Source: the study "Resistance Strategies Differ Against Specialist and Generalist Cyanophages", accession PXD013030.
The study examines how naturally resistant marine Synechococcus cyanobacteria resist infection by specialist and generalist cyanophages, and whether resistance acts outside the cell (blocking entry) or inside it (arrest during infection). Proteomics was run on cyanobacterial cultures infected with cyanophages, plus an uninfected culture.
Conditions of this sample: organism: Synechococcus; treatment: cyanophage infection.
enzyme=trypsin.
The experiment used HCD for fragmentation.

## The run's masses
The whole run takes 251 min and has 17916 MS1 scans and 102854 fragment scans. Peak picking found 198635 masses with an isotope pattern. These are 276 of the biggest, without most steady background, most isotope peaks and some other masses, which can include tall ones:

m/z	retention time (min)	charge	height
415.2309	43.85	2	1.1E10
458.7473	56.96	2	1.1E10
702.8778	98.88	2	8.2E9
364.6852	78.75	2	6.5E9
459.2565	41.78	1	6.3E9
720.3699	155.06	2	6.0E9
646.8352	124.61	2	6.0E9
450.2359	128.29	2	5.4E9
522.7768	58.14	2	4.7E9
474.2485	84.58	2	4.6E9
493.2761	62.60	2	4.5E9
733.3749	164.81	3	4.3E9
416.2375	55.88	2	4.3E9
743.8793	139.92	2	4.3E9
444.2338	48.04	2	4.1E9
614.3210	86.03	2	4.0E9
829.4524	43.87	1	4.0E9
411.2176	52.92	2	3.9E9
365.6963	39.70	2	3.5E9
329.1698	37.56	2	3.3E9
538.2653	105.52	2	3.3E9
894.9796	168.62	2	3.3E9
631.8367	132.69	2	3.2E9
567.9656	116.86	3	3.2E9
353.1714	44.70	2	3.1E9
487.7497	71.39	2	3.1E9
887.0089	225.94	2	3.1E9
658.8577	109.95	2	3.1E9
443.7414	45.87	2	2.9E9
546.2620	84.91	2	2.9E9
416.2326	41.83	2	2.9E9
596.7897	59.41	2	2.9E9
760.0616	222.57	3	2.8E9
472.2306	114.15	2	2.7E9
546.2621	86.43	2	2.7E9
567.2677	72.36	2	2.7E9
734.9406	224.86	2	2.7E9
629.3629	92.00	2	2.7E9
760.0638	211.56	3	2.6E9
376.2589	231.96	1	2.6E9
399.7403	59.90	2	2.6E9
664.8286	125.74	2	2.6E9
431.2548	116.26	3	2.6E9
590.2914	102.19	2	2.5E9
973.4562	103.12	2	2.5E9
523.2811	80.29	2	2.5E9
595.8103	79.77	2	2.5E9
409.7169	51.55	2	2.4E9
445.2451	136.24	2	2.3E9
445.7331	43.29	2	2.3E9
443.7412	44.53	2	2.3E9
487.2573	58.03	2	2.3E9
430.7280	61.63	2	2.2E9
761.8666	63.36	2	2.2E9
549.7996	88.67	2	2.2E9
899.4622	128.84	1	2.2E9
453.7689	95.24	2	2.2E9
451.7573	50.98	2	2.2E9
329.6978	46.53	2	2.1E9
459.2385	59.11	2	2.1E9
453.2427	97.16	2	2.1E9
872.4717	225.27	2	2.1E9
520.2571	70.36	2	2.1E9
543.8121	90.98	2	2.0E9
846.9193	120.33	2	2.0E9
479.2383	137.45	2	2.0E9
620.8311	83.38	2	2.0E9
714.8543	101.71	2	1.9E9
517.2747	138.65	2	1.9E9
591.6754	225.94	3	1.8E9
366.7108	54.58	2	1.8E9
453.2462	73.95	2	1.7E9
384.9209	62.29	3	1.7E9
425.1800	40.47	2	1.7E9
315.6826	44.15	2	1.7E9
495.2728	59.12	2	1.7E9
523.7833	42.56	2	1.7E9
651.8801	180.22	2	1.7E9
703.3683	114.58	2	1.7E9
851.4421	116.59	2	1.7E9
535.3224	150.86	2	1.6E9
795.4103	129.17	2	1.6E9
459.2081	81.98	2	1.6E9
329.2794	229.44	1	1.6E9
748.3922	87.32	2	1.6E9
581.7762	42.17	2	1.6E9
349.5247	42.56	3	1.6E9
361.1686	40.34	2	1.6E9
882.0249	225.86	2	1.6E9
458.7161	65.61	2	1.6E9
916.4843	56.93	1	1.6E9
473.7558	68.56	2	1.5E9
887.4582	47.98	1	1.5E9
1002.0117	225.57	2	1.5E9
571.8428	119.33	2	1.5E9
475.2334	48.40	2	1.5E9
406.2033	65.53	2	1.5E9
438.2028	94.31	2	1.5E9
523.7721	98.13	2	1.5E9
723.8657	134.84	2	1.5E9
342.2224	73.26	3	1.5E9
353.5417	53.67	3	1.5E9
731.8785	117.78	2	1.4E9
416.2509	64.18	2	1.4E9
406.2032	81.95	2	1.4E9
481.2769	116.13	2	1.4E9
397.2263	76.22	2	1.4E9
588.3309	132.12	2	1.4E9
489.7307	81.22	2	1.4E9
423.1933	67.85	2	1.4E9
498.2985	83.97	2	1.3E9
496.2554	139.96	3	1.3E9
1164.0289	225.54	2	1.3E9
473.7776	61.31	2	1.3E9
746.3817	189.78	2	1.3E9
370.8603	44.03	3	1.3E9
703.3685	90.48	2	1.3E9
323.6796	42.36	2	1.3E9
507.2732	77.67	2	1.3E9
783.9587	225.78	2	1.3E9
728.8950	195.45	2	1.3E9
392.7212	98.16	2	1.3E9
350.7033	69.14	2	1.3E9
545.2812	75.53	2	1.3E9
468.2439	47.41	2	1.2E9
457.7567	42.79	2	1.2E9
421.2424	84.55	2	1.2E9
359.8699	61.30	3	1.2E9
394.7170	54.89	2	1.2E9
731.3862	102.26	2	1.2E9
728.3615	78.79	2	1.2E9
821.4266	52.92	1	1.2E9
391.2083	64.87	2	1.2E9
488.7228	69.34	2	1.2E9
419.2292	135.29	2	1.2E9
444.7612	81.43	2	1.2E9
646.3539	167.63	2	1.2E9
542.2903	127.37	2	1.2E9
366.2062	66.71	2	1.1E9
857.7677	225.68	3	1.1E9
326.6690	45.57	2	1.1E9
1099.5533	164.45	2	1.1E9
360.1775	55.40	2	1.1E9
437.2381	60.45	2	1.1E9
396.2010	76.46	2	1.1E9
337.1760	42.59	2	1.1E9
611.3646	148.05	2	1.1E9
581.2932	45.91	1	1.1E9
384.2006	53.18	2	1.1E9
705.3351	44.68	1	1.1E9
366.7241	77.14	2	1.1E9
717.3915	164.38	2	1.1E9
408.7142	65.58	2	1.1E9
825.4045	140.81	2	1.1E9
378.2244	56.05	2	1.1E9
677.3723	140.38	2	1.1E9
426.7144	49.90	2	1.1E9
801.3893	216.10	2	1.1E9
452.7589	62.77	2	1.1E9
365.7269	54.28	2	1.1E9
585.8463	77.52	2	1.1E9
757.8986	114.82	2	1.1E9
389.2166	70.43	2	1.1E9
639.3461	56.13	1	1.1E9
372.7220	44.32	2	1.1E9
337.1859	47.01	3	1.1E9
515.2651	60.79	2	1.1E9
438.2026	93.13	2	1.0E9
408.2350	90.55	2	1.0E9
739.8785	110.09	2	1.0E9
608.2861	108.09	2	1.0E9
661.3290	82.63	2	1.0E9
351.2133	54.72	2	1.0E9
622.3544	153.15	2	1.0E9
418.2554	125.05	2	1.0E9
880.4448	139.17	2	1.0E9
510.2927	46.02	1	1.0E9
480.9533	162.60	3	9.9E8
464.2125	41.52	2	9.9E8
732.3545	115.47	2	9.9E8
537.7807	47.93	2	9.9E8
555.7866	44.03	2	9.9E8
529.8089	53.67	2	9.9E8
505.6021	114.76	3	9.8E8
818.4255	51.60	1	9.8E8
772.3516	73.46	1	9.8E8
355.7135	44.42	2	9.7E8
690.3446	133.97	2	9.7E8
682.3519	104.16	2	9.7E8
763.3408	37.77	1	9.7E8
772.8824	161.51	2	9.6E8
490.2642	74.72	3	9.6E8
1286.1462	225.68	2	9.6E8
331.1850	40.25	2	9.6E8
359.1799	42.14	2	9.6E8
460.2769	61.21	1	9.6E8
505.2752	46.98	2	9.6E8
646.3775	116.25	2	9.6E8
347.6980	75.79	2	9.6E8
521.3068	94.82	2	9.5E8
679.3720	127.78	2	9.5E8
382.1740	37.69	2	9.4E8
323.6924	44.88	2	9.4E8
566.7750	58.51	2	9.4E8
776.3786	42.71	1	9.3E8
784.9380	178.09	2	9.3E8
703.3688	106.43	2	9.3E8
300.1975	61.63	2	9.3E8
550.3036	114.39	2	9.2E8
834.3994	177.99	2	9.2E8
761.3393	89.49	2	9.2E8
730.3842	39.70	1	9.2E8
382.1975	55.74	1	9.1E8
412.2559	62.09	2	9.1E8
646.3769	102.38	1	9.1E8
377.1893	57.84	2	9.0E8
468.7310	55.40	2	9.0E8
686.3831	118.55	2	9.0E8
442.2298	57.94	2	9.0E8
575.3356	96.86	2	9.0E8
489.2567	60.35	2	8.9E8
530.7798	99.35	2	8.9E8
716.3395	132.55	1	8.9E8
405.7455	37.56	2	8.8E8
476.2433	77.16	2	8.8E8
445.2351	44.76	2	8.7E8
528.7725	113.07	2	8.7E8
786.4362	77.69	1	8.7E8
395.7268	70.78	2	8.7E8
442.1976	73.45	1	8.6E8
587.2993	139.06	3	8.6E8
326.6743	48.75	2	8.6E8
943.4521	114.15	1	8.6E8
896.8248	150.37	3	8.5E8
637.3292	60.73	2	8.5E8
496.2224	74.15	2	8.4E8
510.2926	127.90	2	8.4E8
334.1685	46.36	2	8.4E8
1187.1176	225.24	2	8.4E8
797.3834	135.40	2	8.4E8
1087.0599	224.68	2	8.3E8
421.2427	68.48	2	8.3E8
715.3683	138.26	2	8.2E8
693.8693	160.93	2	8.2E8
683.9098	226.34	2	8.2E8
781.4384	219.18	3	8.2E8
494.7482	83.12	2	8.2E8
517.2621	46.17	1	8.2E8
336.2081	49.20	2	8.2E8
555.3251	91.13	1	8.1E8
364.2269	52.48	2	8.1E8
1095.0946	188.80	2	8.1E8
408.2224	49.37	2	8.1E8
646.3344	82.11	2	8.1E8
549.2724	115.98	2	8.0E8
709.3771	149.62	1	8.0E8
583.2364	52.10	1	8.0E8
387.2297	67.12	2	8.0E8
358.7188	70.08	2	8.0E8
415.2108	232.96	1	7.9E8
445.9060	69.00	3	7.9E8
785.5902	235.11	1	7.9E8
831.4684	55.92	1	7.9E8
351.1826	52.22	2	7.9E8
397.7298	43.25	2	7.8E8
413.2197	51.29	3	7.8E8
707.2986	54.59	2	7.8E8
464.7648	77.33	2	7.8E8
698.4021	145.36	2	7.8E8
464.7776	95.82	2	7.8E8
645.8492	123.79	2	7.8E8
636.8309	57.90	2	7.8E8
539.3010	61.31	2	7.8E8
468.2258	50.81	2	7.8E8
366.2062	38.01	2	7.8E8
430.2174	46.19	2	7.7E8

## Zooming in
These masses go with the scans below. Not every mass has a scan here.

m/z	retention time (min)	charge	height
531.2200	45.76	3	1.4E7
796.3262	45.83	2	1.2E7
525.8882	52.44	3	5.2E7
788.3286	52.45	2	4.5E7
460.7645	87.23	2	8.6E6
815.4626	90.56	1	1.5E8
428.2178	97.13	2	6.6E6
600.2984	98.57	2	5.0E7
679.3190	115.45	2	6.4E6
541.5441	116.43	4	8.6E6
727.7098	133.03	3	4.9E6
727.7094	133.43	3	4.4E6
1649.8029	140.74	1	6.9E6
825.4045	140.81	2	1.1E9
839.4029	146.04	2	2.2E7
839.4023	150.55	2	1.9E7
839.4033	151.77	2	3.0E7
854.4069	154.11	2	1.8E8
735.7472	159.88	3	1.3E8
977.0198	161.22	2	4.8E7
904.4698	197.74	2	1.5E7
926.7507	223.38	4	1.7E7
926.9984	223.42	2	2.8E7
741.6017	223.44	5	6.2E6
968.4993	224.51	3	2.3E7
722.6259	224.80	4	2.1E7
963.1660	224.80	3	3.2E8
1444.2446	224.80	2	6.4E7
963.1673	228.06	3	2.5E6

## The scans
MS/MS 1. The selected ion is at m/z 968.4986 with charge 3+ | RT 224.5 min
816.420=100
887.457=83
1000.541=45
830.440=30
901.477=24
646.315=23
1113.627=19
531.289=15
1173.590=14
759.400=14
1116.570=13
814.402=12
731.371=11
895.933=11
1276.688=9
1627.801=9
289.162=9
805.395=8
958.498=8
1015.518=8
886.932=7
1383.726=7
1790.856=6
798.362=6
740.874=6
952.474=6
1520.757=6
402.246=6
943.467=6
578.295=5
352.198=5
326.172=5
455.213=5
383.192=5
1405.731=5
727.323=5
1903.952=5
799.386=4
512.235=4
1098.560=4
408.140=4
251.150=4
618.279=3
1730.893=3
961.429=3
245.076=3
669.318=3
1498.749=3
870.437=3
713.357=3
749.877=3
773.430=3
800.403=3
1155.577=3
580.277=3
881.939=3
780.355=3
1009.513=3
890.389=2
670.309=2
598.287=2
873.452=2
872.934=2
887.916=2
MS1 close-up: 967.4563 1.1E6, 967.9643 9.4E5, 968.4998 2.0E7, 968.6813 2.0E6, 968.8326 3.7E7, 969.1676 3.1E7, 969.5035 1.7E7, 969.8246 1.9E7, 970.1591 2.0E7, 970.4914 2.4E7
Sequence: none found

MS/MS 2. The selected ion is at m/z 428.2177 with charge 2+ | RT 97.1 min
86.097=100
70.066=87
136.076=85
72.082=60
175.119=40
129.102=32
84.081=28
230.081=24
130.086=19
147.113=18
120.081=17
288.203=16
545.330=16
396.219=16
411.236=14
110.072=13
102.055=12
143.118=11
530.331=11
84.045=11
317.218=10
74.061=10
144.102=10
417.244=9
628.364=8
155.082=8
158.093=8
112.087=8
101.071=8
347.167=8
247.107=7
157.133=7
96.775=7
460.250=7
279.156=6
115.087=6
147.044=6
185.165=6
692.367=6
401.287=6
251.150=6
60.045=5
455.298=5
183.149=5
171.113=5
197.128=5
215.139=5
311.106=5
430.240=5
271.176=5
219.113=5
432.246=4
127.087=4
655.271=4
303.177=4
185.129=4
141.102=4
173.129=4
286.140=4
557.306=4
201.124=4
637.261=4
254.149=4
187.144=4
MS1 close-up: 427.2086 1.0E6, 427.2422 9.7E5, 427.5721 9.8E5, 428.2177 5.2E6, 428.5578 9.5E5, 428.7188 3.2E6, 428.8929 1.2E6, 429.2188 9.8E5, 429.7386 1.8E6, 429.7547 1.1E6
Sequence: YM(+15.99)LDGLK [firm]
Annotation:
* 84.081 = immonium K-NH3
* 86.097 = immonium L/I
* 129.102 = y(1)-H2O+
* 130.086 = y(1)-NH3+
* 136.076 = immonium Y
* 147.113 = y(1)+
* 247.107 = b(2)-CH4SO+
* 286.140 = internal LDG
* 311.106 = b(2)+
* 317.218 = y(3)+
* 396.219 = parent-CH4SO++
* 432.246 = y(4)+
* 545.330 = y(5)+
* 628.364 = y(6)-CH4SO+
* 692.367 = y(6)+

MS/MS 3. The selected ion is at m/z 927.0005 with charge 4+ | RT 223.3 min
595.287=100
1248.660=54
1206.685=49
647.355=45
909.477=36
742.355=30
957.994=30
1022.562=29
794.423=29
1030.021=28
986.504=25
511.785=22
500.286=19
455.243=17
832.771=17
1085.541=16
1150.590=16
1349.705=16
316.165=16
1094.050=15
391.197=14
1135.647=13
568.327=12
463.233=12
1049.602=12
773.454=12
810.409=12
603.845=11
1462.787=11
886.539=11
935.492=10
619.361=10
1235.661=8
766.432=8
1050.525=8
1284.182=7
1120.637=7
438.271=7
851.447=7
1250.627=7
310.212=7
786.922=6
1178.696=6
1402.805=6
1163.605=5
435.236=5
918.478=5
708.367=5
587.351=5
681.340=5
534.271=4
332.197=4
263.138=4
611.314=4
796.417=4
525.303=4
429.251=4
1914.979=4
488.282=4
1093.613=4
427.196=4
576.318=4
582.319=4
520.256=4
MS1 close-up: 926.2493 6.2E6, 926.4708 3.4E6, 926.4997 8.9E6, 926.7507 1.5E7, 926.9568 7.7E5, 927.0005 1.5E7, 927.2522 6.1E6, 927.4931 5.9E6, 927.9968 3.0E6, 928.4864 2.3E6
Sequence: unknown

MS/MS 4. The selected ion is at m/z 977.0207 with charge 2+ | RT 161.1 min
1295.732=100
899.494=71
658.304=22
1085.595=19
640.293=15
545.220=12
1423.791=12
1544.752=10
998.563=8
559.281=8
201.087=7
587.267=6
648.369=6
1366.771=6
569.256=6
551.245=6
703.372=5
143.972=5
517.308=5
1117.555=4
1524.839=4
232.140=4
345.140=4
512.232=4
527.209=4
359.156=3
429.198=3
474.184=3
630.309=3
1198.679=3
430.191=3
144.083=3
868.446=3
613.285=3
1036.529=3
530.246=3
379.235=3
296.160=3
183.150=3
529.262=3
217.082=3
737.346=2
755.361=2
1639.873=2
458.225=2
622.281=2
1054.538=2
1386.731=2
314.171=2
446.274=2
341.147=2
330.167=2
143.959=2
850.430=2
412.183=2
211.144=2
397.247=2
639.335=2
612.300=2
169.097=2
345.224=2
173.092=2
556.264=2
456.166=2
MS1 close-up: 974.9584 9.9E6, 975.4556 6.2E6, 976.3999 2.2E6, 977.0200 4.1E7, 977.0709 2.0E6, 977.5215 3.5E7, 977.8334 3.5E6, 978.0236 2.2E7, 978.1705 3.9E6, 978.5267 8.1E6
Sequence: EALDTGAPISVPVGEATLGR [firm]
Annotation:
* 169.097 = internal AP
* 173.092 = a(2)+
* 183.150 = internal PI-CO
* 201.087 = b(2)+
* 211.144 = internal PI
* 217.082 = internal DT
* 232.140 = y(2)+
* 296.160 = b(3)-H2O+
* 314.171 = b(3)+
* 330.167 = internal LDT
* 345.140 = internal DTGA
* 345.224 = y(3)+
* 359.156 = internal GEAT
* 397.247 = internal PISV
* 429.198 = b(4)+
* 446.274 = y(4)+
* 512.232 = b(5)-H2O+
* 517.308 = y(5)+
* 530.246 = b(5)+
* 569.256 = b(6)-H2O+
* 587.267 = b(6)+
* 630.309 = a(7)+
* 640.293 = b(7)-H2O+
* 648.369 = y(13)++
* 658.304 = b(7)+
* 703.372 = y(7)+
* 737.346 = b(8)-H2O+
* 755.361 = b(8)+
* 850.430 = b(9)-H2O+
* 868.446 = b(9)+
* 899.494 = y(9)+
* 998.563 = y(10)+
* 1036.529 = b(11)-H2O+
* 1054.538 = b(11)+
* 1085.595 = y(11)+
* 1198.679 = y(12)+
* 1295.732 = y(13)+
* 1366.771 = y(14)+
* 1423.791 = y(15)+
* 1524.839 = y(16)+
* 1639.873 = y(17)+

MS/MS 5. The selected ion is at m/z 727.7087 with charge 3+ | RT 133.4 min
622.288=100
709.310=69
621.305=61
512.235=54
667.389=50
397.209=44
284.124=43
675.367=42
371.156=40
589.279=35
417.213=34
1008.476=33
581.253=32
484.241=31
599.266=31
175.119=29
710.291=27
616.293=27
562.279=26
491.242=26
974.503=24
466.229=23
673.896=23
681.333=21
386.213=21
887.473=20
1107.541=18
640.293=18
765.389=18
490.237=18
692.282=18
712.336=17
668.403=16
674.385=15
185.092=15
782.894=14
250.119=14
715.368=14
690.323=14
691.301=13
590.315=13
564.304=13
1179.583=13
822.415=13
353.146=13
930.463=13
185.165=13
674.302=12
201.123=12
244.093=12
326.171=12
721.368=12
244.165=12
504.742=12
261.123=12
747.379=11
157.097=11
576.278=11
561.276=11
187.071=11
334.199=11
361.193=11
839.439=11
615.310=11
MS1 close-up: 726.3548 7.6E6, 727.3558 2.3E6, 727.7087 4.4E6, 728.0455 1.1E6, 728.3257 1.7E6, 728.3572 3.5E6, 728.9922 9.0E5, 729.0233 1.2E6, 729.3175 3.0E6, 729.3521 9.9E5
Sequence: SGIHGEVAAGEVVSGYPAIPNR selected as M+1 [good]
Annotation:
* 175.119 = y(1)+
* 334.199 = y(6)++
* 386.213 = y(3)+
* 504.742 = b(11)++
* 667.389 = y(6)+
* 715.368 = y(14)++
* 721.368 = parent-H2O+++
* 822.415 = b(9)+
* 887.473 = y(8)+
* 974.503 = y(9)+
* 1008.476 = b(11)+
* 1107.541 = b(12)+

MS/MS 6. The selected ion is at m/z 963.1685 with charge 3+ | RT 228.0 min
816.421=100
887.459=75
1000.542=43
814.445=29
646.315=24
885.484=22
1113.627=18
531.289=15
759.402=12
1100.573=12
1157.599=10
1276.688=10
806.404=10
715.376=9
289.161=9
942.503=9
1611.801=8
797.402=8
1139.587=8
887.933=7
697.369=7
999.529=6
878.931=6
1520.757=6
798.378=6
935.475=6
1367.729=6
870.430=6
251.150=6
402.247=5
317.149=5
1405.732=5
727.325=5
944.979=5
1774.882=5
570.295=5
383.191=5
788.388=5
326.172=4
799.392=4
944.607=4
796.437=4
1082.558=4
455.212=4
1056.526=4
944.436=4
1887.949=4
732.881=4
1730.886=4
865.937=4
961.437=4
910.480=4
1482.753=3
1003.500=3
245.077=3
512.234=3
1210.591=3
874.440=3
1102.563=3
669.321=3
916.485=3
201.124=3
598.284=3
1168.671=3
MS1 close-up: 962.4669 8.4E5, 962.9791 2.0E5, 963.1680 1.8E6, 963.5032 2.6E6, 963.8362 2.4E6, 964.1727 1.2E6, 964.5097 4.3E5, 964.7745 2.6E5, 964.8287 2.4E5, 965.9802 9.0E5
Sequence: HITYSLVAGGTGPLDEYLIAGLDEINR [firm]
Annotation:
* 201.124 = internal SL
* 245.077 = internal DE
* 251.150 = b(2)+
* 289.161 = y(2)+
* 326.172 = internal PLD
* 383.191 = internal GPLD
* 402.247 = y(3)+
* 455.212 = internal PLDE
* 531.289 = y(4)+
* 570.295 = b(12)-H2O++
* 646.315 = y(5)+
* 697.369 = b(6)-H2O+
* 715.376 = b(6)+
* 732.881 = b(15)-H2O++
* 759.402 = y(6)+
* 796.437 = b(7)-H2O+
* 797.402 = b(16)-H2O++
* 799.392 = y(7)-NH3+
* 806.404 = b(16)++
* 814.445 = b(7)+
* 816.421 = y(7)+
* 870.430 = y(8)-NH3+
* 878.931 = b(17)-H2O++
* 885.484 = b(8)+
* 887.459 = y(8)+
* 887.933 = b(17)++
* 935.475 = b(18)-H2O++
* 942.503 = b(9)+
* 944.979 = y(17)++
* 999.529 = b(10)+
* 1000.542 = y(9)+
* 1082.558 = b(11)-H2O+
* 1100.573 = b(11)+
* 1113.627 = y(10)+
* 1139.587 = b(12)-H2O+
* 1157.599 = b(12)+
* 1276.688 = y(11)+
* 1367.729 = b(14)+
* 1405.732 = y(12)+
* 1482.753 = b(15)+
* 1520.757 = y(13)+
* 1611.801 = b(16)+
* 1730.886 = y(15)+
* 1887.949 = b(18)+

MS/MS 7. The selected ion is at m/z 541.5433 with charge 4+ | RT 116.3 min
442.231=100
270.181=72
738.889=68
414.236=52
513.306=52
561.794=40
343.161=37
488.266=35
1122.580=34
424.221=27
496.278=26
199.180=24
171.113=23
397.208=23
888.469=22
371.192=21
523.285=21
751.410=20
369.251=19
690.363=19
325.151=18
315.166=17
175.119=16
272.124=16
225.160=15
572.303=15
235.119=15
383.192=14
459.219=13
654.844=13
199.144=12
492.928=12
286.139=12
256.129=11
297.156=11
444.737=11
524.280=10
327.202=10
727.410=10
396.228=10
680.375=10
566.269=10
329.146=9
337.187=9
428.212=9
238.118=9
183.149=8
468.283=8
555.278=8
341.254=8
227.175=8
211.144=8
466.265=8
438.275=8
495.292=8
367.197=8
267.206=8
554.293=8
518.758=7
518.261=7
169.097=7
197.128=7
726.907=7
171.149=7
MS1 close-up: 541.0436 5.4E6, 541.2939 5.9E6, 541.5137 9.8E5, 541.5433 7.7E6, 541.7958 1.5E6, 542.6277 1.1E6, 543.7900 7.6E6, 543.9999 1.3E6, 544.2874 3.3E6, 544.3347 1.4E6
Sequence: no peptide assigned

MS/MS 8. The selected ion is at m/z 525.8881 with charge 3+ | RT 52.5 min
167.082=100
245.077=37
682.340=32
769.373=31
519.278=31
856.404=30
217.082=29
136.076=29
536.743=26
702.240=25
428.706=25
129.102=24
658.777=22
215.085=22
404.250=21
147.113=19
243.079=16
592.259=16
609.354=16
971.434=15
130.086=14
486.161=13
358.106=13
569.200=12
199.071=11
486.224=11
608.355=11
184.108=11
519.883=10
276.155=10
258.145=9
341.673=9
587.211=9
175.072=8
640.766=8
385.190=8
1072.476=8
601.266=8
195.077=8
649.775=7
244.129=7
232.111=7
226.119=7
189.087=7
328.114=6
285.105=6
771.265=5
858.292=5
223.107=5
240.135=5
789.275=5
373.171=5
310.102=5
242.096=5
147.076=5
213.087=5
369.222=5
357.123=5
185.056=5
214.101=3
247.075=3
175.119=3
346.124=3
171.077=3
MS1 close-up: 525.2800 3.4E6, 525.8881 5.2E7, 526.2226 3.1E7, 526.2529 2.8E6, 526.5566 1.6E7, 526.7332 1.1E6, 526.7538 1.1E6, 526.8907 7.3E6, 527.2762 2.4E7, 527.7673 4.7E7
Sequence: QMDETDSSYDKEK [firm]
Annotation:
* 129.102 = y(1)-H2O+
* 130.086 = y(1)-NH3+
* 136.076 = immonium Y
* 147.076 = internal SS-CO
* 147.113 = y(1)+
* 175.072 = internal SS
* 189.087 = internal TD-CO
* 199.071 = internal TD-H2O
* 217.082 = internal TD
* 232.111 = a(2)+
* 242.096 = b(2)-H2O+
* 243.079 = b(2)-NH3+
* 244.129 = internal DK
* 245.077 = internal DE
* 247.075 = internal MD
* 258.145 = y(2)-H2O+
* 276.155 = y(2)+
* 328.114 = internal DET-H2O
* 341.673 = y(5)++
* 346.124 = internal DET
* 357.123 = b(3)-H2O+
* 358.106 = b(3)-NH3+
* 373.171 = internal DKE
* 385.190 = y(6)++
* 404.250 = y(3)+
* 428.706 = y(7)++
* 486.161 = b(4)-H2O+
* 486.224 = y(8)++
* 519.278 = y(4)+
* 519.883 = parent-H2O+++
* 536.743 = y(9)++
* 587.211 = b(5)-H2O+
* 592.259 = y(10)-H2O++
* 601.266 = y(10)++
* 649.775 = y(11)-H2O++
* 658.777 = y(11)++
* 682.340 = y(5)+
* 702.240 = b(6)-H2O+
* 769.373 = y(6)+
* 789.275 = b(7)-H2O+
* 856.404 = y(7)+
* 971.434 = y(8)+
* 1072.476 = y(9)+

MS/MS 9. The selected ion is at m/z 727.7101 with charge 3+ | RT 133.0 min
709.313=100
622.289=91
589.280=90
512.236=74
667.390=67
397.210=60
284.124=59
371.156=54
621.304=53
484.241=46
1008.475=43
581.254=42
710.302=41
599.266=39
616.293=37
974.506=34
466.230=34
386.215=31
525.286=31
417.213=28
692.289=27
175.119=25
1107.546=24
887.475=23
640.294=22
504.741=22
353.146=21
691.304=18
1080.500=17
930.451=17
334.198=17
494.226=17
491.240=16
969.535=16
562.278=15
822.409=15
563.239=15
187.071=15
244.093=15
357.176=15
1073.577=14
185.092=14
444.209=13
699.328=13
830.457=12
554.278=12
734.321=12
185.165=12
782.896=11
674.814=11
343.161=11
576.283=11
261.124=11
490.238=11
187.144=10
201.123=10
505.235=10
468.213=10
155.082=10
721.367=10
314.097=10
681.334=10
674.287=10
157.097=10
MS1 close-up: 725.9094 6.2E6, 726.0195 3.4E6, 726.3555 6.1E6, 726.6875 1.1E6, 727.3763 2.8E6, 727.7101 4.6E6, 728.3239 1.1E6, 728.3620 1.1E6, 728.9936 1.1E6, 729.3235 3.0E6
Sequence: SGIHGEVAAGEVVSGYPAIPNR selected as M+1 [good]
Annotation:
* 175.119 = y(1)+
* 334.198 = y(6)++
* 357.176 = internal GEVA
* 386.215 = y(3)+
* 504.741 = b(11)++
* 554.278 = b(12)++
* 667.390 = y(6)+
* 721.367 = parent-H2O+++
* 822.409 = b(9)+
* 830.457 = y(7)+
* 887.475 = y(8)+
* 974.506 = y(9)+
* 1008.475 = b(11)+
* 1073.577 = y(10)+
* 1107.546 = b(12)+

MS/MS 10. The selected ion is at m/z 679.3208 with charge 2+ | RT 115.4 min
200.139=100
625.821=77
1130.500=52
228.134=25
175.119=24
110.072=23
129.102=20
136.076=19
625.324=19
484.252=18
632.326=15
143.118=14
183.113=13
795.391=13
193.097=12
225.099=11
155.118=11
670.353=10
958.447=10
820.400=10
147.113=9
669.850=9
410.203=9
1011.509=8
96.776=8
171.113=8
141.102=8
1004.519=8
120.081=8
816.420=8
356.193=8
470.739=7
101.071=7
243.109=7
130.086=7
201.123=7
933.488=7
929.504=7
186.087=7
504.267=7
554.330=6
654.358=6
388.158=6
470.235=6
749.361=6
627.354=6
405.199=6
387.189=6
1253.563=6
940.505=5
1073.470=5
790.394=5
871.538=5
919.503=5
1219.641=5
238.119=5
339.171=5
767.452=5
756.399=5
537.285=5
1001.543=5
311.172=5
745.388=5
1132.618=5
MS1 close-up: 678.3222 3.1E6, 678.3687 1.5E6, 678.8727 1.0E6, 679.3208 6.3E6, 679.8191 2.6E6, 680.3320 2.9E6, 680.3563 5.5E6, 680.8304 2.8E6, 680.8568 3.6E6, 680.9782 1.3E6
Sequence: NIGDYYGAVEEK [firm]
Annotation:
* 129.102 = y(1)-H2O+
* 130.086 = y(1)-NH3+
* 136.076 = immonium Y
* 147.113 = y(1)+
* 200.139 = a(2)+
* 228.134 = b(2)+
* 387.189 = y(3)-H2O+
* 405.199 = y(3)+
* 504.267 = y(4)+
* 632.326 = y(6)+
* 795.391 = y(7)+
* 958.447 = y(8)+
* 1073.470 = y(9)+
* 1130.500 = y(10)+

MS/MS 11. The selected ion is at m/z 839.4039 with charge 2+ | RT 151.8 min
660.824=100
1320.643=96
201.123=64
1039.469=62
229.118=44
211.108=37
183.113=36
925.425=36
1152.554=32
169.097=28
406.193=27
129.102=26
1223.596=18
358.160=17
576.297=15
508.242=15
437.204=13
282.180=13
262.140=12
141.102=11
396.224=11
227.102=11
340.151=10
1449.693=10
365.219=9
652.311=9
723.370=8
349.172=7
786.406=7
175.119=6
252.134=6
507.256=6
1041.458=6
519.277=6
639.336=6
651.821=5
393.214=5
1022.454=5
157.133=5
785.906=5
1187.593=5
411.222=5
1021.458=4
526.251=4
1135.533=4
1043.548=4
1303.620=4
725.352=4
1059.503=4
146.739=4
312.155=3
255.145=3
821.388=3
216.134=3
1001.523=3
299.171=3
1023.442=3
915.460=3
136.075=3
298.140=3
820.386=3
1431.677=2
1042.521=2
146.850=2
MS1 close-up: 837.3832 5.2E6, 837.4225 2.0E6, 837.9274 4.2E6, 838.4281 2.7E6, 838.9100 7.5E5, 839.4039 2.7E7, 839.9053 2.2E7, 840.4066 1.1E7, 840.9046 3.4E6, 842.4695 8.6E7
Sequence: EVEPALNSS(+27.99)FGLGSKD [fair]; EVEPALNS(+27.99)SFGLGSKD [speculative]
Too few site-determining ions to place the modification firmly.
Annotation (top candidate):
* 141.102 = internal PA-CO
* 169.097 = internal PA
* 201.123 = a(2)+
* 211.108 = b(2)-H2O+
* 216.134 = internal SK
* 227.102 = internal EP
* 229.118 = b(2)+
* 262.140 = y(2)+
* 282.180 = internal PAL
* 298.140 = internal EPA
* 299.171 = internal ALN
* 340.151 = b(3)-H2O+
* 349.172 = y(3)+
* 358.160 = b(3)+
* 396.224 = internal PALN
* 406.193 = y(4)+
* 411.222 = internal EPAL
* 437.204 = b(4)-H2O+
* 508.242 = b(5)-H2O+
* 519.277 = y(5)+
* 526.251 = b(5)+
* 576.297 = y(6)+
* 639.336 = b(6)+
* 651.821 = y(13)-H2O++
* 652.311 = y(13)-NH3++
* 660.824 = y(13)++
* 723.370 = y(7)+
* 725.352 = y(14)++
* 820.386 = y(8)-H2O+
* 925.425 = y(9)+
* 1021.458 = y(10)-H2O+
* 1022.454 = y(10)-H2O+ 13C
* 1039.469 = y(10)+
* 1135.533 = y(11)-NH3+
* 1152.554 = y(11)+
* 1223.596 = y(12)+
* 1303.620 = y(13)-NH3+
* 1320.643 = y(13)+
* 1431.677 = y(14)-H2O+
* 1449.693 = y(14)+

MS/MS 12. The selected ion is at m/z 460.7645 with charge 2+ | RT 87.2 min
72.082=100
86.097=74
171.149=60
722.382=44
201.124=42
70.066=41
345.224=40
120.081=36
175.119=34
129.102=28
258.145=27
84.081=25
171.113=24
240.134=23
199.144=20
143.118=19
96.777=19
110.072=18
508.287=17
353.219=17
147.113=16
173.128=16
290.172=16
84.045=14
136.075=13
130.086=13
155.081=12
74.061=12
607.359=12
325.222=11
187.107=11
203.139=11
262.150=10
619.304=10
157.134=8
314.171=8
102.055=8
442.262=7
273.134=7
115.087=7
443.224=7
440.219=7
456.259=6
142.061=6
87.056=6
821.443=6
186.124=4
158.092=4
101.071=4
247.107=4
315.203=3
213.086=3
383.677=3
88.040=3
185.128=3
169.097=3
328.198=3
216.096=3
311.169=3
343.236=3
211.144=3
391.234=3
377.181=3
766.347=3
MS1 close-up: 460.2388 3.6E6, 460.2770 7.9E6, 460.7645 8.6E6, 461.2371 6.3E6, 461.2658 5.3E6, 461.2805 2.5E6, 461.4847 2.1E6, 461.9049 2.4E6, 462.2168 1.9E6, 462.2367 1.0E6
Sequence: VVDVYVAR [firm]
Annotation:
* 72.082 = immonium V
* 88.040 = immonium D
* 136.075 = immonium Y
* 158.092 = y(1)-NH3+
* 171.149 = a(2)+
* 175.119 = y(1)+
* 199.144 = b(2)+
* 314.171 = b(3)+
* 328.198 = y(3)-NH3+
* 345.224 = y(3)+
* 508.287 = y(4)+
* 607.359 = y(5)+
* 722.382 = y(6)+
* 821.443 = y(7)+

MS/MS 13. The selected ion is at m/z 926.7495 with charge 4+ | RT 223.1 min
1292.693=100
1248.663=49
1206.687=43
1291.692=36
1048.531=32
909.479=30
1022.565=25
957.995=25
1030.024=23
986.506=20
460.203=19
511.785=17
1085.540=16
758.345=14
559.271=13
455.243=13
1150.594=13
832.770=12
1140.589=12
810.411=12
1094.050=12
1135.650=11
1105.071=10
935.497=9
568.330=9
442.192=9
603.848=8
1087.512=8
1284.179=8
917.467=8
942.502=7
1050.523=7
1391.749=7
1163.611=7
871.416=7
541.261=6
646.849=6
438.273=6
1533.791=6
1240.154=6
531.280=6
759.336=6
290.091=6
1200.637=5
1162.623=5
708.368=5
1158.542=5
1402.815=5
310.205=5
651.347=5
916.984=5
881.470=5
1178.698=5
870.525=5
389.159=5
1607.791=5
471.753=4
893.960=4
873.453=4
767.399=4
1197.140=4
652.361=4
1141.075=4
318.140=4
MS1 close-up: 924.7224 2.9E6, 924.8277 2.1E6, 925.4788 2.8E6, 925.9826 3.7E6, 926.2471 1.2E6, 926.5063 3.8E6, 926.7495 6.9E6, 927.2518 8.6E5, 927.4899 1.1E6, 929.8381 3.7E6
Sequence: unassigned

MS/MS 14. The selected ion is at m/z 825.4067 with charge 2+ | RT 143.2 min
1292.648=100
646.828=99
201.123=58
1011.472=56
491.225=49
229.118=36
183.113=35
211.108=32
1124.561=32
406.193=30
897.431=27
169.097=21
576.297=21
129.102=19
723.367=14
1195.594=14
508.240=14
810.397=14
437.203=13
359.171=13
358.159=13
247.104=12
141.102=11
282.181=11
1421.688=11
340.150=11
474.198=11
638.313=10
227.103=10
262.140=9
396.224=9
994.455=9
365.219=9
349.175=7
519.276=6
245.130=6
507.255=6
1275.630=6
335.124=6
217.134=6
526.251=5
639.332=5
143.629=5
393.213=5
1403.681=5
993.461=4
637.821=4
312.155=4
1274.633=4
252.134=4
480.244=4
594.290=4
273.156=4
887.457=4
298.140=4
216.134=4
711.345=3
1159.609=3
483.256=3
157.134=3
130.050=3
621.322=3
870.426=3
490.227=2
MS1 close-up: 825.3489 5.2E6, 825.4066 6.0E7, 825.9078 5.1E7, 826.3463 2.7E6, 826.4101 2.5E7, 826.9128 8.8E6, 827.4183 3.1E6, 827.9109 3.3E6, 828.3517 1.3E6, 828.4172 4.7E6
Sequence: EVEPALNSSFGLGSKD [firm]
Annotation:
* 141.102 = internal PA-CO
* 169.097 = internal PA
* 201.123 = a(2)+
* 211.108 = b(2)-H2O+
* 216.134 = internal SK
* 227.103 = internal EP
* 229.118 = b(2)+
* 262.140 = y(2)+
* 273.156 = internal GSK
* 282.181 = internal PAL
* 298.140 = internal EPA
* 340.150 = b(3)-H2O+
* 349.175 = y(3)+
* 358.159 = b(3)+
* 396.224 = internal PALN
* 406.193 = y(4)+
* 437.203 = b(4)-H2O+
* 483.256 = internal PALNS
* 508.240 = b(5)-H2O+
* 519.276 = y(5)+
* 526.251 = b(5)+
* 576.297 = y(6)+
* 621.322 = b(6)-H2O+
* 637.821 = y(13)-H2O++
* 638.313 = y(13)-NH3++
* 639.332 = b(6)+
* 646.828 = y(13)++
* 711.345 = y(14)++
* 723.367 = y(7)+
* 810.397 = y(8)+
* 897.431 = y(9)+
* 993.461 = y(10)-H2O+
* 994.455 = y(10)-NH3+
* 1011.472 = y(10)+
* 1124.561 = y(11)+
* 1195.594 = y(12)+
* 1274.633 = y(13)-H2O+
* 1275.630 = y(13)-NH3+
* 1292.648 = y(13)+
* 1403.681 = y(14)-H2O+
* 1421.688 = y(14)+

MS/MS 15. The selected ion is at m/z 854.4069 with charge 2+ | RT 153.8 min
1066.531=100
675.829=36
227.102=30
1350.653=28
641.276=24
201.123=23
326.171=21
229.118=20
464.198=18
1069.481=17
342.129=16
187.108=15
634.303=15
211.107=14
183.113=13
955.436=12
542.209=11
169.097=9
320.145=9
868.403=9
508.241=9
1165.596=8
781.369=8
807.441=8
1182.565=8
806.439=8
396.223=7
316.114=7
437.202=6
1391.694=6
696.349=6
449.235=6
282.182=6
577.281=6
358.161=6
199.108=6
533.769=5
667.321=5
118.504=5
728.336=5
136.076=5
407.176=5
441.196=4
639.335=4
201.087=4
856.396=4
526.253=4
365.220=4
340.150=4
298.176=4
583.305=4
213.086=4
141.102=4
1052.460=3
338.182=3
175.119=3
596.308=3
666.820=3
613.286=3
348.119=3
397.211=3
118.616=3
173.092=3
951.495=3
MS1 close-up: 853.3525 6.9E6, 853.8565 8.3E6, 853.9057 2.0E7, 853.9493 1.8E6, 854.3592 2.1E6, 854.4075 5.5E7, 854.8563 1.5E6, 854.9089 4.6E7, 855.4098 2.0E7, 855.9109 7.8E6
Against scan 14, the neutral mass is about 58.00 Da heavier. Shared peaks include that scan's b(2)+, b(3)+, b(5)+ and b(6)+. Shifted by that mass: that scan's y(2)+ to 320.145, y(3)+ to 407.176, y(4)+ to 464.198, y(5)+ to 577.281, y(6)+ to 634.303.
Sequence: EVEPALNSSFGLGSK(+58.01)D [fair]
Annotation:
* 141.102 = internal PA-CO
* 169.097 = internal PA
* 199.108 = internal EP-CO
* 201.123 = a(2)+
* 211.107 = b(2)-H2O+
* 227.102 = internal EP
* 229.118 = b(2)+
* 282.182 = internal PAL
* 320.145 = y(2)+
* 326.171 = internal VEP
* 340.150 = b(3)-H2O+
* 358.161 = b(3)+
* 396.223 = internal PALN
* 397.211 = internal VEPA
* 407.176 = y(3)+
* 437.202 = b(4)-H2O+
* 464.198 = y(4)+
* 508.241 = b(5)-H2O+
* 526.253 = b(5)+
* 577.281 = y(5)+
* 634.303 = y(6)+
* 639.335 = b(6)+
* 666.820 = y(13)-H2O++
* 667.321 = y(13)-NH3++
* 675.829 = y(13)++
* 781.369 = y(7)+
* 868.403 = y(8)+
* 955.436 = y(9)+
* 1052.460 = y(10)-NH3+
* 1069.481 = y(10)+
* 1182.565 = y(11)+
* 1350.653 = y(13)+

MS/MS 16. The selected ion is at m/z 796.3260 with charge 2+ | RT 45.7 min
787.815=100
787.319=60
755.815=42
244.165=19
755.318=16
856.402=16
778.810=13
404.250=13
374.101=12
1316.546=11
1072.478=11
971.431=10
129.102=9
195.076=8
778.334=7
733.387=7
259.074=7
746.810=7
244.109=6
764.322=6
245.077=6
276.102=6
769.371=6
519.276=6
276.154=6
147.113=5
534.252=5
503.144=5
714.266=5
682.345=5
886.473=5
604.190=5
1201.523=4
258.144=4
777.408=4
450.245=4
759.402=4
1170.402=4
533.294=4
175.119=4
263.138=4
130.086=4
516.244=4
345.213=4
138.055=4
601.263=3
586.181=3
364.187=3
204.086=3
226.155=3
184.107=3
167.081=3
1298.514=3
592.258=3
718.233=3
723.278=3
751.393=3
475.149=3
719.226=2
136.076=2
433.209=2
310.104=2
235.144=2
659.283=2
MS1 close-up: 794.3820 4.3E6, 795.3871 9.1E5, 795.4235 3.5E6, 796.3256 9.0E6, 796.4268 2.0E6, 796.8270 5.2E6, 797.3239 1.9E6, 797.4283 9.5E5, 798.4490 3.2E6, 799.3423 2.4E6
Compared with scan 8, this peptide measures about 15.99 Da heavier. Recurring here: scan 8's y(3)+, y(4)+, y(5)+, y(6)+, y(7)+, y(8)+, y(9)+ and y(10)++.
Sequence: QM(+15.99)DETDSSYDKEK [firm]
Annotation:
* 129.102 = y(1)-H2O+
* 130.086 = y(1)-NH3+
* 136.076 = immonium Y
* 147.113 = y(1)+
* 245.077 = internal DE
* 258.144 = y(2)-H2O+
* 259.074 = b(2)-NH3+
* 276.102 = b(2)+
* 276.154 = y(2)+
* 374.101 = b(3)-NH3+
* 404.250 = y(3)+
* 503.144 = b(4)-NH3+
* 519.276 = y(4)+
* 592.258 = y(10)-H2O++
* 601.263 = y(10)++
* 604.190 = b(5)-NH3+
* 682.345 = y(5)+
* 714.266 = b(12)-H2O++
* 718.233 = b(6)-H2O+
* 719.226 = b(6)-NH3+
* 723.278 = b(12)++
* 764.322 = parent-CH4SO++
* 769.371 = y(6)+
* 787.319 = parent-H2O++
* 787.815 = parent-NH3++
* 856.402 = y(7)+
* 971.431 = y(8)+
* 1072.478 = y(9)+
* 1201.523 = y(10)+
* 1316.546 = y(11)+

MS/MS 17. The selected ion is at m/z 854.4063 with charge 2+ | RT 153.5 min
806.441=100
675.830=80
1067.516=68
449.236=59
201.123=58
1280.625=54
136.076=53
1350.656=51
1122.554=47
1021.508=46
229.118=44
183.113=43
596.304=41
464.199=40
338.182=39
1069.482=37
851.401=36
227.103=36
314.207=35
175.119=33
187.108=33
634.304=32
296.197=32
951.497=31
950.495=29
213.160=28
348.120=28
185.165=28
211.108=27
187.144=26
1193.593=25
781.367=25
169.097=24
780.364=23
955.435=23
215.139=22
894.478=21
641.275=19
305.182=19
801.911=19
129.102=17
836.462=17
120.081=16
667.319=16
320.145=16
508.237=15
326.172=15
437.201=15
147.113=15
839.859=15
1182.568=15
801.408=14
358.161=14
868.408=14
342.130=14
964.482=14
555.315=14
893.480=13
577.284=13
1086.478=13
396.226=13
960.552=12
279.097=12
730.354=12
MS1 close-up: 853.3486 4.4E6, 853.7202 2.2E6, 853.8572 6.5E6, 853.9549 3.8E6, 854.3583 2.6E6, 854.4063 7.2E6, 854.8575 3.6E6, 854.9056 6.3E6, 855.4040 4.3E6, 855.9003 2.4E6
Compared with scan 14, this peptide measures about 58.00 Da heavier. Recurring here: scan 14's b(2)+ and b(3)+. Shifted by that mass: scan 14's y(2)+ to 320.145, y(4)+ to 464.199, y(5)+ to 577.284, y(6)+ to 634.304, y(7)+ to 781.367.
Sequence: EVEPALNSSFGLGSK(+58.01)D [fair]
Annotation:
* 120.081 = immonium F
* 201.123 = a(2)+
* 211.108 = b(2)-H2O+
* 229.118 = b(2)+
* 320.145 = y(2)+
* 326.172 = internal VEP
* 358.161 = b(3)+
* 396.226 = internal PALN
* 437.201 = b(4)-H2O+
* 464.199 = y(4)+
* 508.237 = b(5)-H2O+
* 577.284 = y(5)+
* 634.304 = y(6)+
* 667.319 = y(13)-NH3++
* 675.830 = y(13)++
* 781.367 = y(7)+
* 868.408 = y(8)+
* 955.435 = y(9)+
* 1069.482 = y(10)+
* 1182.568 = y(11)+
* 1350.656 = y(13)+

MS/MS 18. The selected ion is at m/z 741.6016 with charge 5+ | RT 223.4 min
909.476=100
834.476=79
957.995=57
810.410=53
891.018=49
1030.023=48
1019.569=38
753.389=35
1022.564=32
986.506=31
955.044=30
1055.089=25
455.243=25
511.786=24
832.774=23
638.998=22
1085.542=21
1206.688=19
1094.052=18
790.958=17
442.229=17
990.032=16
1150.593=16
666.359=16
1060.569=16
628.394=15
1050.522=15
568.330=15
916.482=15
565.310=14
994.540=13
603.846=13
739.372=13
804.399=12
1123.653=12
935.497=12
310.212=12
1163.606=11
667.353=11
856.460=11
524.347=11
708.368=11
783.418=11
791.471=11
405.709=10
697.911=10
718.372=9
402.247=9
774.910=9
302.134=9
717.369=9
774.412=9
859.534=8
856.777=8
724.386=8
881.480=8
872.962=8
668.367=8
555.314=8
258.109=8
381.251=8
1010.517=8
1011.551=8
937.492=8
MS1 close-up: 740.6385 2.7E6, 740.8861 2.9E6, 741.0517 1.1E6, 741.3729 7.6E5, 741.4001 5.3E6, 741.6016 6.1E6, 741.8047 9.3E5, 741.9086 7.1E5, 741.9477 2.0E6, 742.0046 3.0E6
Sequence: no peptide assigned

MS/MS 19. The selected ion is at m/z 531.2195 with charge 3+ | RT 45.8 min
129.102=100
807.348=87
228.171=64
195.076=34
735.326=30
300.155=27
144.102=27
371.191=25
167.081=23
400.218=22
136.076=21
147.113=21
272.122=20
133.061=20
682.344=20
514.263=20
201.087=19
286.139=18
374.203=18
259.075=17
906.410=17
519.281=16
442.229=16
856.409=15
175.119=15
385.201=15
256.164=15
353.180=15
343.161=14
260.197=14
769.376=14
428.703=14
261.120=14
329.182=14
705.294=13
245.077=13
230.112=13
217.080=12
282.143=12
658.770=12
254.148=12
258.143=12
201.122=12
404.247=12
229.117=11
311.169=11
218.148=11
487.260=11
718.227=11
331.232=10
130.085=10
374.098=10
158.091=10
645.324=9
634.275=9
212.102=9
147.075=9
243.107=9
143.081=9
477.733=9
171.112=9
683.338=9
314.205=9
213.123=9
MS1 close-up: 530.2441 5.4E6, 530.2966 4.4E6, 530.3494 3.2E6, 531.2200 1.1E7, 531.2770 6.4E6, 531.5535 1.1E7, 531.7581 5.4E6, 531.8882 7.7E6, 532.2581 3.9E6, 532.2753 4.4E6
Same neutral mass as scan 16, in a different charge state and at about the same time. Shared peaks include that scan's y(1)+, y(3)+, y(4)+, y(5)+, y(6)+ and y(7)+.
Sequence: QM(+15.99)DETDSSYDKEK [firm]
Annotation:
* 129.102 = y(1)-H2O+
* 130.085 = y(1)-NH3+
* 136.076 = immonium Y
* 147.113 = y(1)+
* 212.102 = b(2)-CH4SO+
* 258.143 = y(2)-H2O+
* 259.075 = b(2)-NH3+
* 374.098 = b(3)-NH3+
* 404.247 = y(3)+
* 428.703 = y(7)++
* 519.281 = y(4)+
* 658.770 = y(11)++
* 682.344 = y(5)+
* 718.227 = b(6)-H2O+
* 769.376 = y(6)+
* 856.409 = y(7)+

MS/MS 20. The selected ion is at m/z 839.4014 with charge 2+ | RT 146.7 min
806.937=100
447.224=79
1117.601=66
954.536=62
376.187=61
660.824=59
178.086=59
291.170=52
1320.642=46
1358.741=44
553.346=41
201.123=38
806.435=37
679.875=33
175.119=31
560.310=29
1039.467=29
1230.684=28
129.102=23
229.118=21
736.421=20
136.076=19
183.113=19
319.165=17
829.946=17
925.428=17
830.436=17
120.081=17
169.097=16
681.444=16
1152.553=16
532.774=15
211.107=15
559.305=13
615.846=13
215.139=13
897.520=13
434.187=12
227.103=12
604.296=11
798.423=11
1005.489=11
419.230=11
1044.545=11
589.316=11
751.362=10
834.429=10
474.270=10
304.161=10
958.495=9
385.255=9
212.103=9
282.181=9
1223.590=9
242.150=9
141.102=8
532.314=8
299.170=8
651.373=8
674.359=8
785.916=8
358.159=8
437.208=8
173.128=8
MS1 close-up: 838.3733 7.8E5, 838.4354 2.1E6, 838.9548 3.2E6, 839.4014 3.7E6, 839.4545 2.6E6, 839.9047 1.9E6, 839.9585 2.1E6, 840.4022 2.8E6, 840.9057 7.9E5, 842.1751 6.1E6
Against scan 14, the neutral mass is about 27.99 Da heavier. Shared peaks include scan 14's b(2)+ and b(3)+. Moved by the same mass: scan 14's y(4)+ to 434.187, y(6)+ to 604.296, y(7)+ to 751.362, y(9)+ to 925.428, y(10)+ to 1039.467.
Sequence: EVEPALNSSFGLGS(+27.99)KD [good]
Annotation:
* 120.081 = immonium F
* 201.123 = a(2)+
* 211.107 = b(2)-H2O+
* 229.118 = b(2)+
* 282.181 = internal PAL
* 299.170 = internal ALN
* 358.159 = b(3)+
* 434.187 = y(4)+
* 604.296 = y(6)+
* 660.824 = y(13)++
* 751.362 = y(7)+
* 925.428 = y(9)+
* 1039.467 = y(10)+
* 1152.553 = y(11)+
* 1223.590 = y(12)+
* 1320.642 = y(13)+

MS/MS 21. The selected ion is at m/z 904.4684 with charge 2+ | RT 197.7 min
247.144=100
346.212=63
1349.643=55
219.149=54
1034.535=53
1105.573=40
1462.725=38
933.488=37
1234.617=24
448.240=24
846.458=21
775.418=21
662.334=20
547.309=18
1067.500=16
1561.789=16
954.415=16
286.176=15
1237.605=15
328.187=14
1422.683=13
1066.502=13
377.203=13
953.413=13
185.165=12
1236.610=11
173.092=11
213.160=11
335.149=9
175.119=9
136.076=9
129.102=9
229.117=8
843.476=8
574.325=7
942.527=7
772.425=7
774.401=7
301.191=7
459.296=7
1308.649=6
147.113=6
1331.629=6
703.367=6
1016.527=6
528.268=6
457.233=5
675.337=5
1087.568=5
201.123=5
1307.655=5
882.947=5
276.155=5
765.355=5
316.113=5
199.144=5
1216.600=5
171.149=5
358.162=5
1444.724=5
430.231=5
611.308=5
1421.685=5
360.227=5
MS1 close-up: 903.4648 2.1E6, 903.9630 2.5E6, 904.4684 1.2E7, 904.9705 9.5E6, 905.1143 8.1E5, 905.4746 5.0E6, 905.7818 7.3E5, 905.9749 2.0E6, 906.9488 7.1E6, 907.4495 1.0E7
Sequence: FVVLDEATSALDVATEK [firm]
Annotation:
* 129.102 = y(1)-H2O+
* 147.113 = y(1)+
* 171.149 = internal VV-CO
* 173.092 = internal AT
* 185.165 = internal VL-CO
* 199.144 = internal VV
* 201.123 = internal LD-CO
* 213.160 = internal VL
* 219.149 = a(2)+
* 229.117 = internal LD
* 247.144 = b(2)+
* 276.155 = y(2)+
* 316.113 = internal DEA
* 328.187 = internal VLD
* 346.212 = b(3)+
* 358.162 = internal LDE
* 377.203 = y(3)+
* 430.231 = y(4)-H2O+
* 448.240 = y(4)+
* 459.296 = b(4)+
* 547.309 = y(5)+
* 574.325 = b(5)+
* 662.334 = y(6)+
* 703.367 = b(6)+
* 774.401 = b(7)+
* 775.418 = y(7)+
* 846.458 = y(8)+
* 933.488 = y(9)+
* 1016.527 = y(10)-H2O+
* 1034.535 = y(10)+
* 1087.568 = y(11)-H2O+
* 1105.573 = y(11)+
* 1216.600 = y(12)-H2O+
* 1234.617 = y(12)+
* 1331.629 = y(13)-H2O+
* 1349.643 = y(13)+
* 1444.724 = y(14)-H2O+
* 1462.725 = y(14)+
* 1561.789 = y(15)+

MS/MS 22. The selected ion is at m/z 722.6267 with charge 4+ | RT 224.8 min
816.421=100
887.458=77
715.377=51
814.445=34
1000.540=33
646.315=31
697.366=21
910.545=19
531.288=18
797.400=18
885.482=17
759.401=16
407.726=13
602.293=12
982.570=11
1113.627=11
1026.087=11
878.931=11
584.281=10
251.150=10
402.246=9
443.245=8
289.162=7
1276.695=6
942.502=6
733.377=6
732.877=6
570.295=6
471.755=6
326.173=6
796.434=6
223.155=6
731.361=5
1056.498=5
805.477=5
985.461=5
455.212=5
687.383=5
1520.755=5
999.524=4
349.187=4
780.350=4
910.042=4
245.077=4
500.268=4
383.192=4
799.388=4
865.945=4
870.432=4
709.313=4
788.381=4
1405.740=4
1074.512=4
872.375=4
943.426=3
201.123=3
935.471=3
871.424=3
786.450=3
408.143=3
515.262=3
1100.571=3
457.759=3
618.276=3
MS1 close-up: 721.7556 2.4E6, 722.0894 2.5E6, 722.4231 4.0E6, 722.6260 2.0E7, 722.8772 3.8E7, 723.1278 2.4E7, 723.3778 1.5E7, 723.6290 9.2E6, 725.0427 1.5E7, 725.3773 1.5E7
The same neutral mass as scan 6, at another charge, but 3 min earlier. Recurring here: that scan's y(6)+, y(7)+, y(8)+, y(9)+, y(10)+, y(11)+, y(12)+ and y(13)+.
Sequence: HITYSLVAGGTGPLDEYLIAGLDEINR [firm]
Annotation:
* 201.123 = internal SL
* 223.155 = a(2)+
* 245.077 = internal DE
* 251.150 = b(2)+
* 289.162 = y(2)+
* 326.173 = internal PLD
* 349.187 = b(6)-H2O++
* 383.192 = internal GPLD
* 402.246 = y(3)+
* 407.726 = b(7)++
* 408.143 = internal DEY
* 443.245 = b(8)++
* 455.212 = internal PLDE
* 471.755 = b(9)++
* 500.268 = b(10)++
* 515.262 = b(4)+
* 531.288 = y(4)+
* 570.295 = b(12)-H2O++
* 584.281 = b(5)-H2O+
* 602.293 = b(5)+
* 618.276 = internal PLDEY
* 646.315 = y(5)+
* 687.383 = a(6)+
* 697.366 = b(6)-H2O+
* 715.377 = b(6)+
* 731.361 = internal PLDEYL
* 732.877 = b(15)-H2O++
* 733.377 = b(15)-H2O++ 13C
* 759.401 = y(6)+
* 786.450 = a(7)+
* 796.434 = b(7)-H2O+
* 797.400 = b(16)-H2O++
* 799.388 = y(7)-NH3+
* 814.445 = b(7)+
* 816.421 = y(7)+
* 865.945 = y(15)++
* 870.432 = y(8)-NH3+
* 878.931 = b(17)-H2O++
* 885.482 = b(8)+
* 887.458 = y(8)+
* 935.471 = b(18)-H2O++
* 942.502 = b(9)+
* 999.524 = b(10)+
* 1000.540 = y(9)+
* 1100.571 = b(11)+
* 1113.627 = y(10)+
* 1276.695 = y(11)+
* 1405.740 = y(12)+
* 1520.755 = y(13)+

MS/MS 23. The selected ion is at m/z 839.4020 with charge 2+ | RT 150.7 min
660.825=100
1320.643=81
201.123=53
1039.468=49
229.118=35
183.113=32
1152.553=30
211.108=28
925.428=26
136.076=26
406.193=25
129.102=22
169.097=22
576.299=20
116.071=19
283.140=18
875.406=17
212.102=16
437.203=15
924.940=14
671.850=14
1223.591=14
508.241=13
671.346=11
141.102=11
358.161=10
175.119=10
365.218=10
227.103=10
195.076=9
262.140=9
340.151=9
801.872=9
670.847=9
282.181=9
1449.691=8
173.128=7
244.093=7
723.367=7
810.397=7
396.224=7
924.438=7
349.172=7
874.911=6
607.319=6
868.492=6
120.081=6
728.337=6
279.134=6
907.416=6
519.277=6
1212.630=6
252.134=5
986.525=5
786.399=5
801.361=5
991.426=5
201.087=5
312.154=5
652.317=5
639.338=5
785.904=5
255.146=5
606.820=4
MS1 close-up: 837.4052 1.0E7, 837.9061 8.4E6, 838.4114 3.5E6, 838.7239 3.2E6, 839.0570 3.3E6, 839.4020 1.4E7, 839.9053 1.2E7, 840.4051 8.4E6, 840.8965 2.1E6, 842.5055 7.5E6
Same precursor as scan 20, but 4 min later. A modification may sit on another residue here, which would move the fragments between the two sites. Recurring here: scan 20's b(2)+, b(3)+, y(9)+, y(10)+, y(11)+, y(12)+, y(13)+ and y(13)++.
Sequence: EVEPALNS(+27.99)SFGLGSKD [good]
Annotation:
* 120.081 = immonium F
* 141.102 = internal PA-CO
* 169.097 = internal PA
* 201.123 = a(2)+
* 211.108 = b(2)-H2O+
* 227.103 = internal EP
* 229.118 = b(2)+
* 262.140 = y(2)+
* 282.181 = internal PAL
* 340.151 = b(3)-H2O+
* 349.172 = y(3)+
* 358.161 = b(3)+
* 396.224 = internal PALN
* 406.193 = y(4)+
* 437.203 = b(4)-H2O+
* 508.241 = b(5)-H2O+
* 519.277 = y(5)+
* 576.299 = y(6)+
* 639.338 = b(6)+
* 652.317 = y(13)-NH3++
* 660.825 = y(13)++
* 723.367 = y(7)+
* 810.397 = y(8)+
* 907.416 = y(9)-H2O+
* 925.428 = y(9)+
* 1039.468 = y(10)+
* 1152.553 = y(11)+
* 1223.591 = y(12)+
* 1320.643 = y(13)+
* 1449.691 = y(14)+

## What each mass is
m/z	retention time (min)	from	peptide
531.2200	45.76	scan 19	QM(+15.99)DETDSSYDKEK
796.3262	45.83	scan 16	QM(+15.99)DETDSSYDKEK
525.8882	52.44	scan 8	QMDETDSSYDKEK
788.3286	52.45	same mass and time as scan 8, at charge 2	QMDETDSSYDKEK
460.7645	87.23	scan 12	VVDVYVAR
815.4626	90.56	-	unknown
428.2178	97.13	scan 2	YM(+15.99)LDGLK
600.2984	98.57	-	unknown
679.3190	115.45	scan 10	NIGDYYGAVEEK
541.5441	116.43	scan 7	unknown
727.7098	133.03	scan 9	SGIHGEVAAGEVVSGYPAIPNR selected as M+1
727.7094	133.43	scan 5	SGIHGEVAAGEVVSGYPAIPNR selected as M+1
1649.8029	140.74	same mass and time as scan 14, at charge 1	EVEPALNSSFGLGSKD
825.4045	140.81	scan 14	EVEPALNSSFGLGSKD
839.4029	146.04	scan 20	EVEPALNSSFGLGS(+27.99)KD
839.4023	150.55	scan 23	EVEPALNS(+27.99)SFGLGSKD
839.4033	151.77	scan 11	EVEPALNSS(+27.99)FGLGSKD (site uncertain)
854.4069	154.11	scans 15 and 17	EVEPALNSSFGLGSK(+58.01)D (uncertain)
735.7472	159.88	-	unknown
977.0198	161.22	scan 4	EALDTGAPISVPVGEATLGR
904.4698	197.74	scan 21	FVVLDEATSALDVATEK
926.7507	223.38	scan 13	unknown
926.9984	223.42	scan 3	unknown
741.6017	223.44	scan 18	unknown
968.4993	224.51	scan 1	unknown
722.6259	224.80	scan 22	HITYSLVAGGTGPLDEYLIAGLDEINR
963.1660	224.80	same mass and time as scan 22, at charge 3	HITYSLVAGGTGPLDEYLIAGLDEINR
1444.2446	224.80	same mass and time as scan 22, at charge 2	HITYSLVAGGTGPLDEYLIAGLDEINR
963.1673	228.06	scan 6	HITYSLVAGGTGPLDEYLIAGLDEINR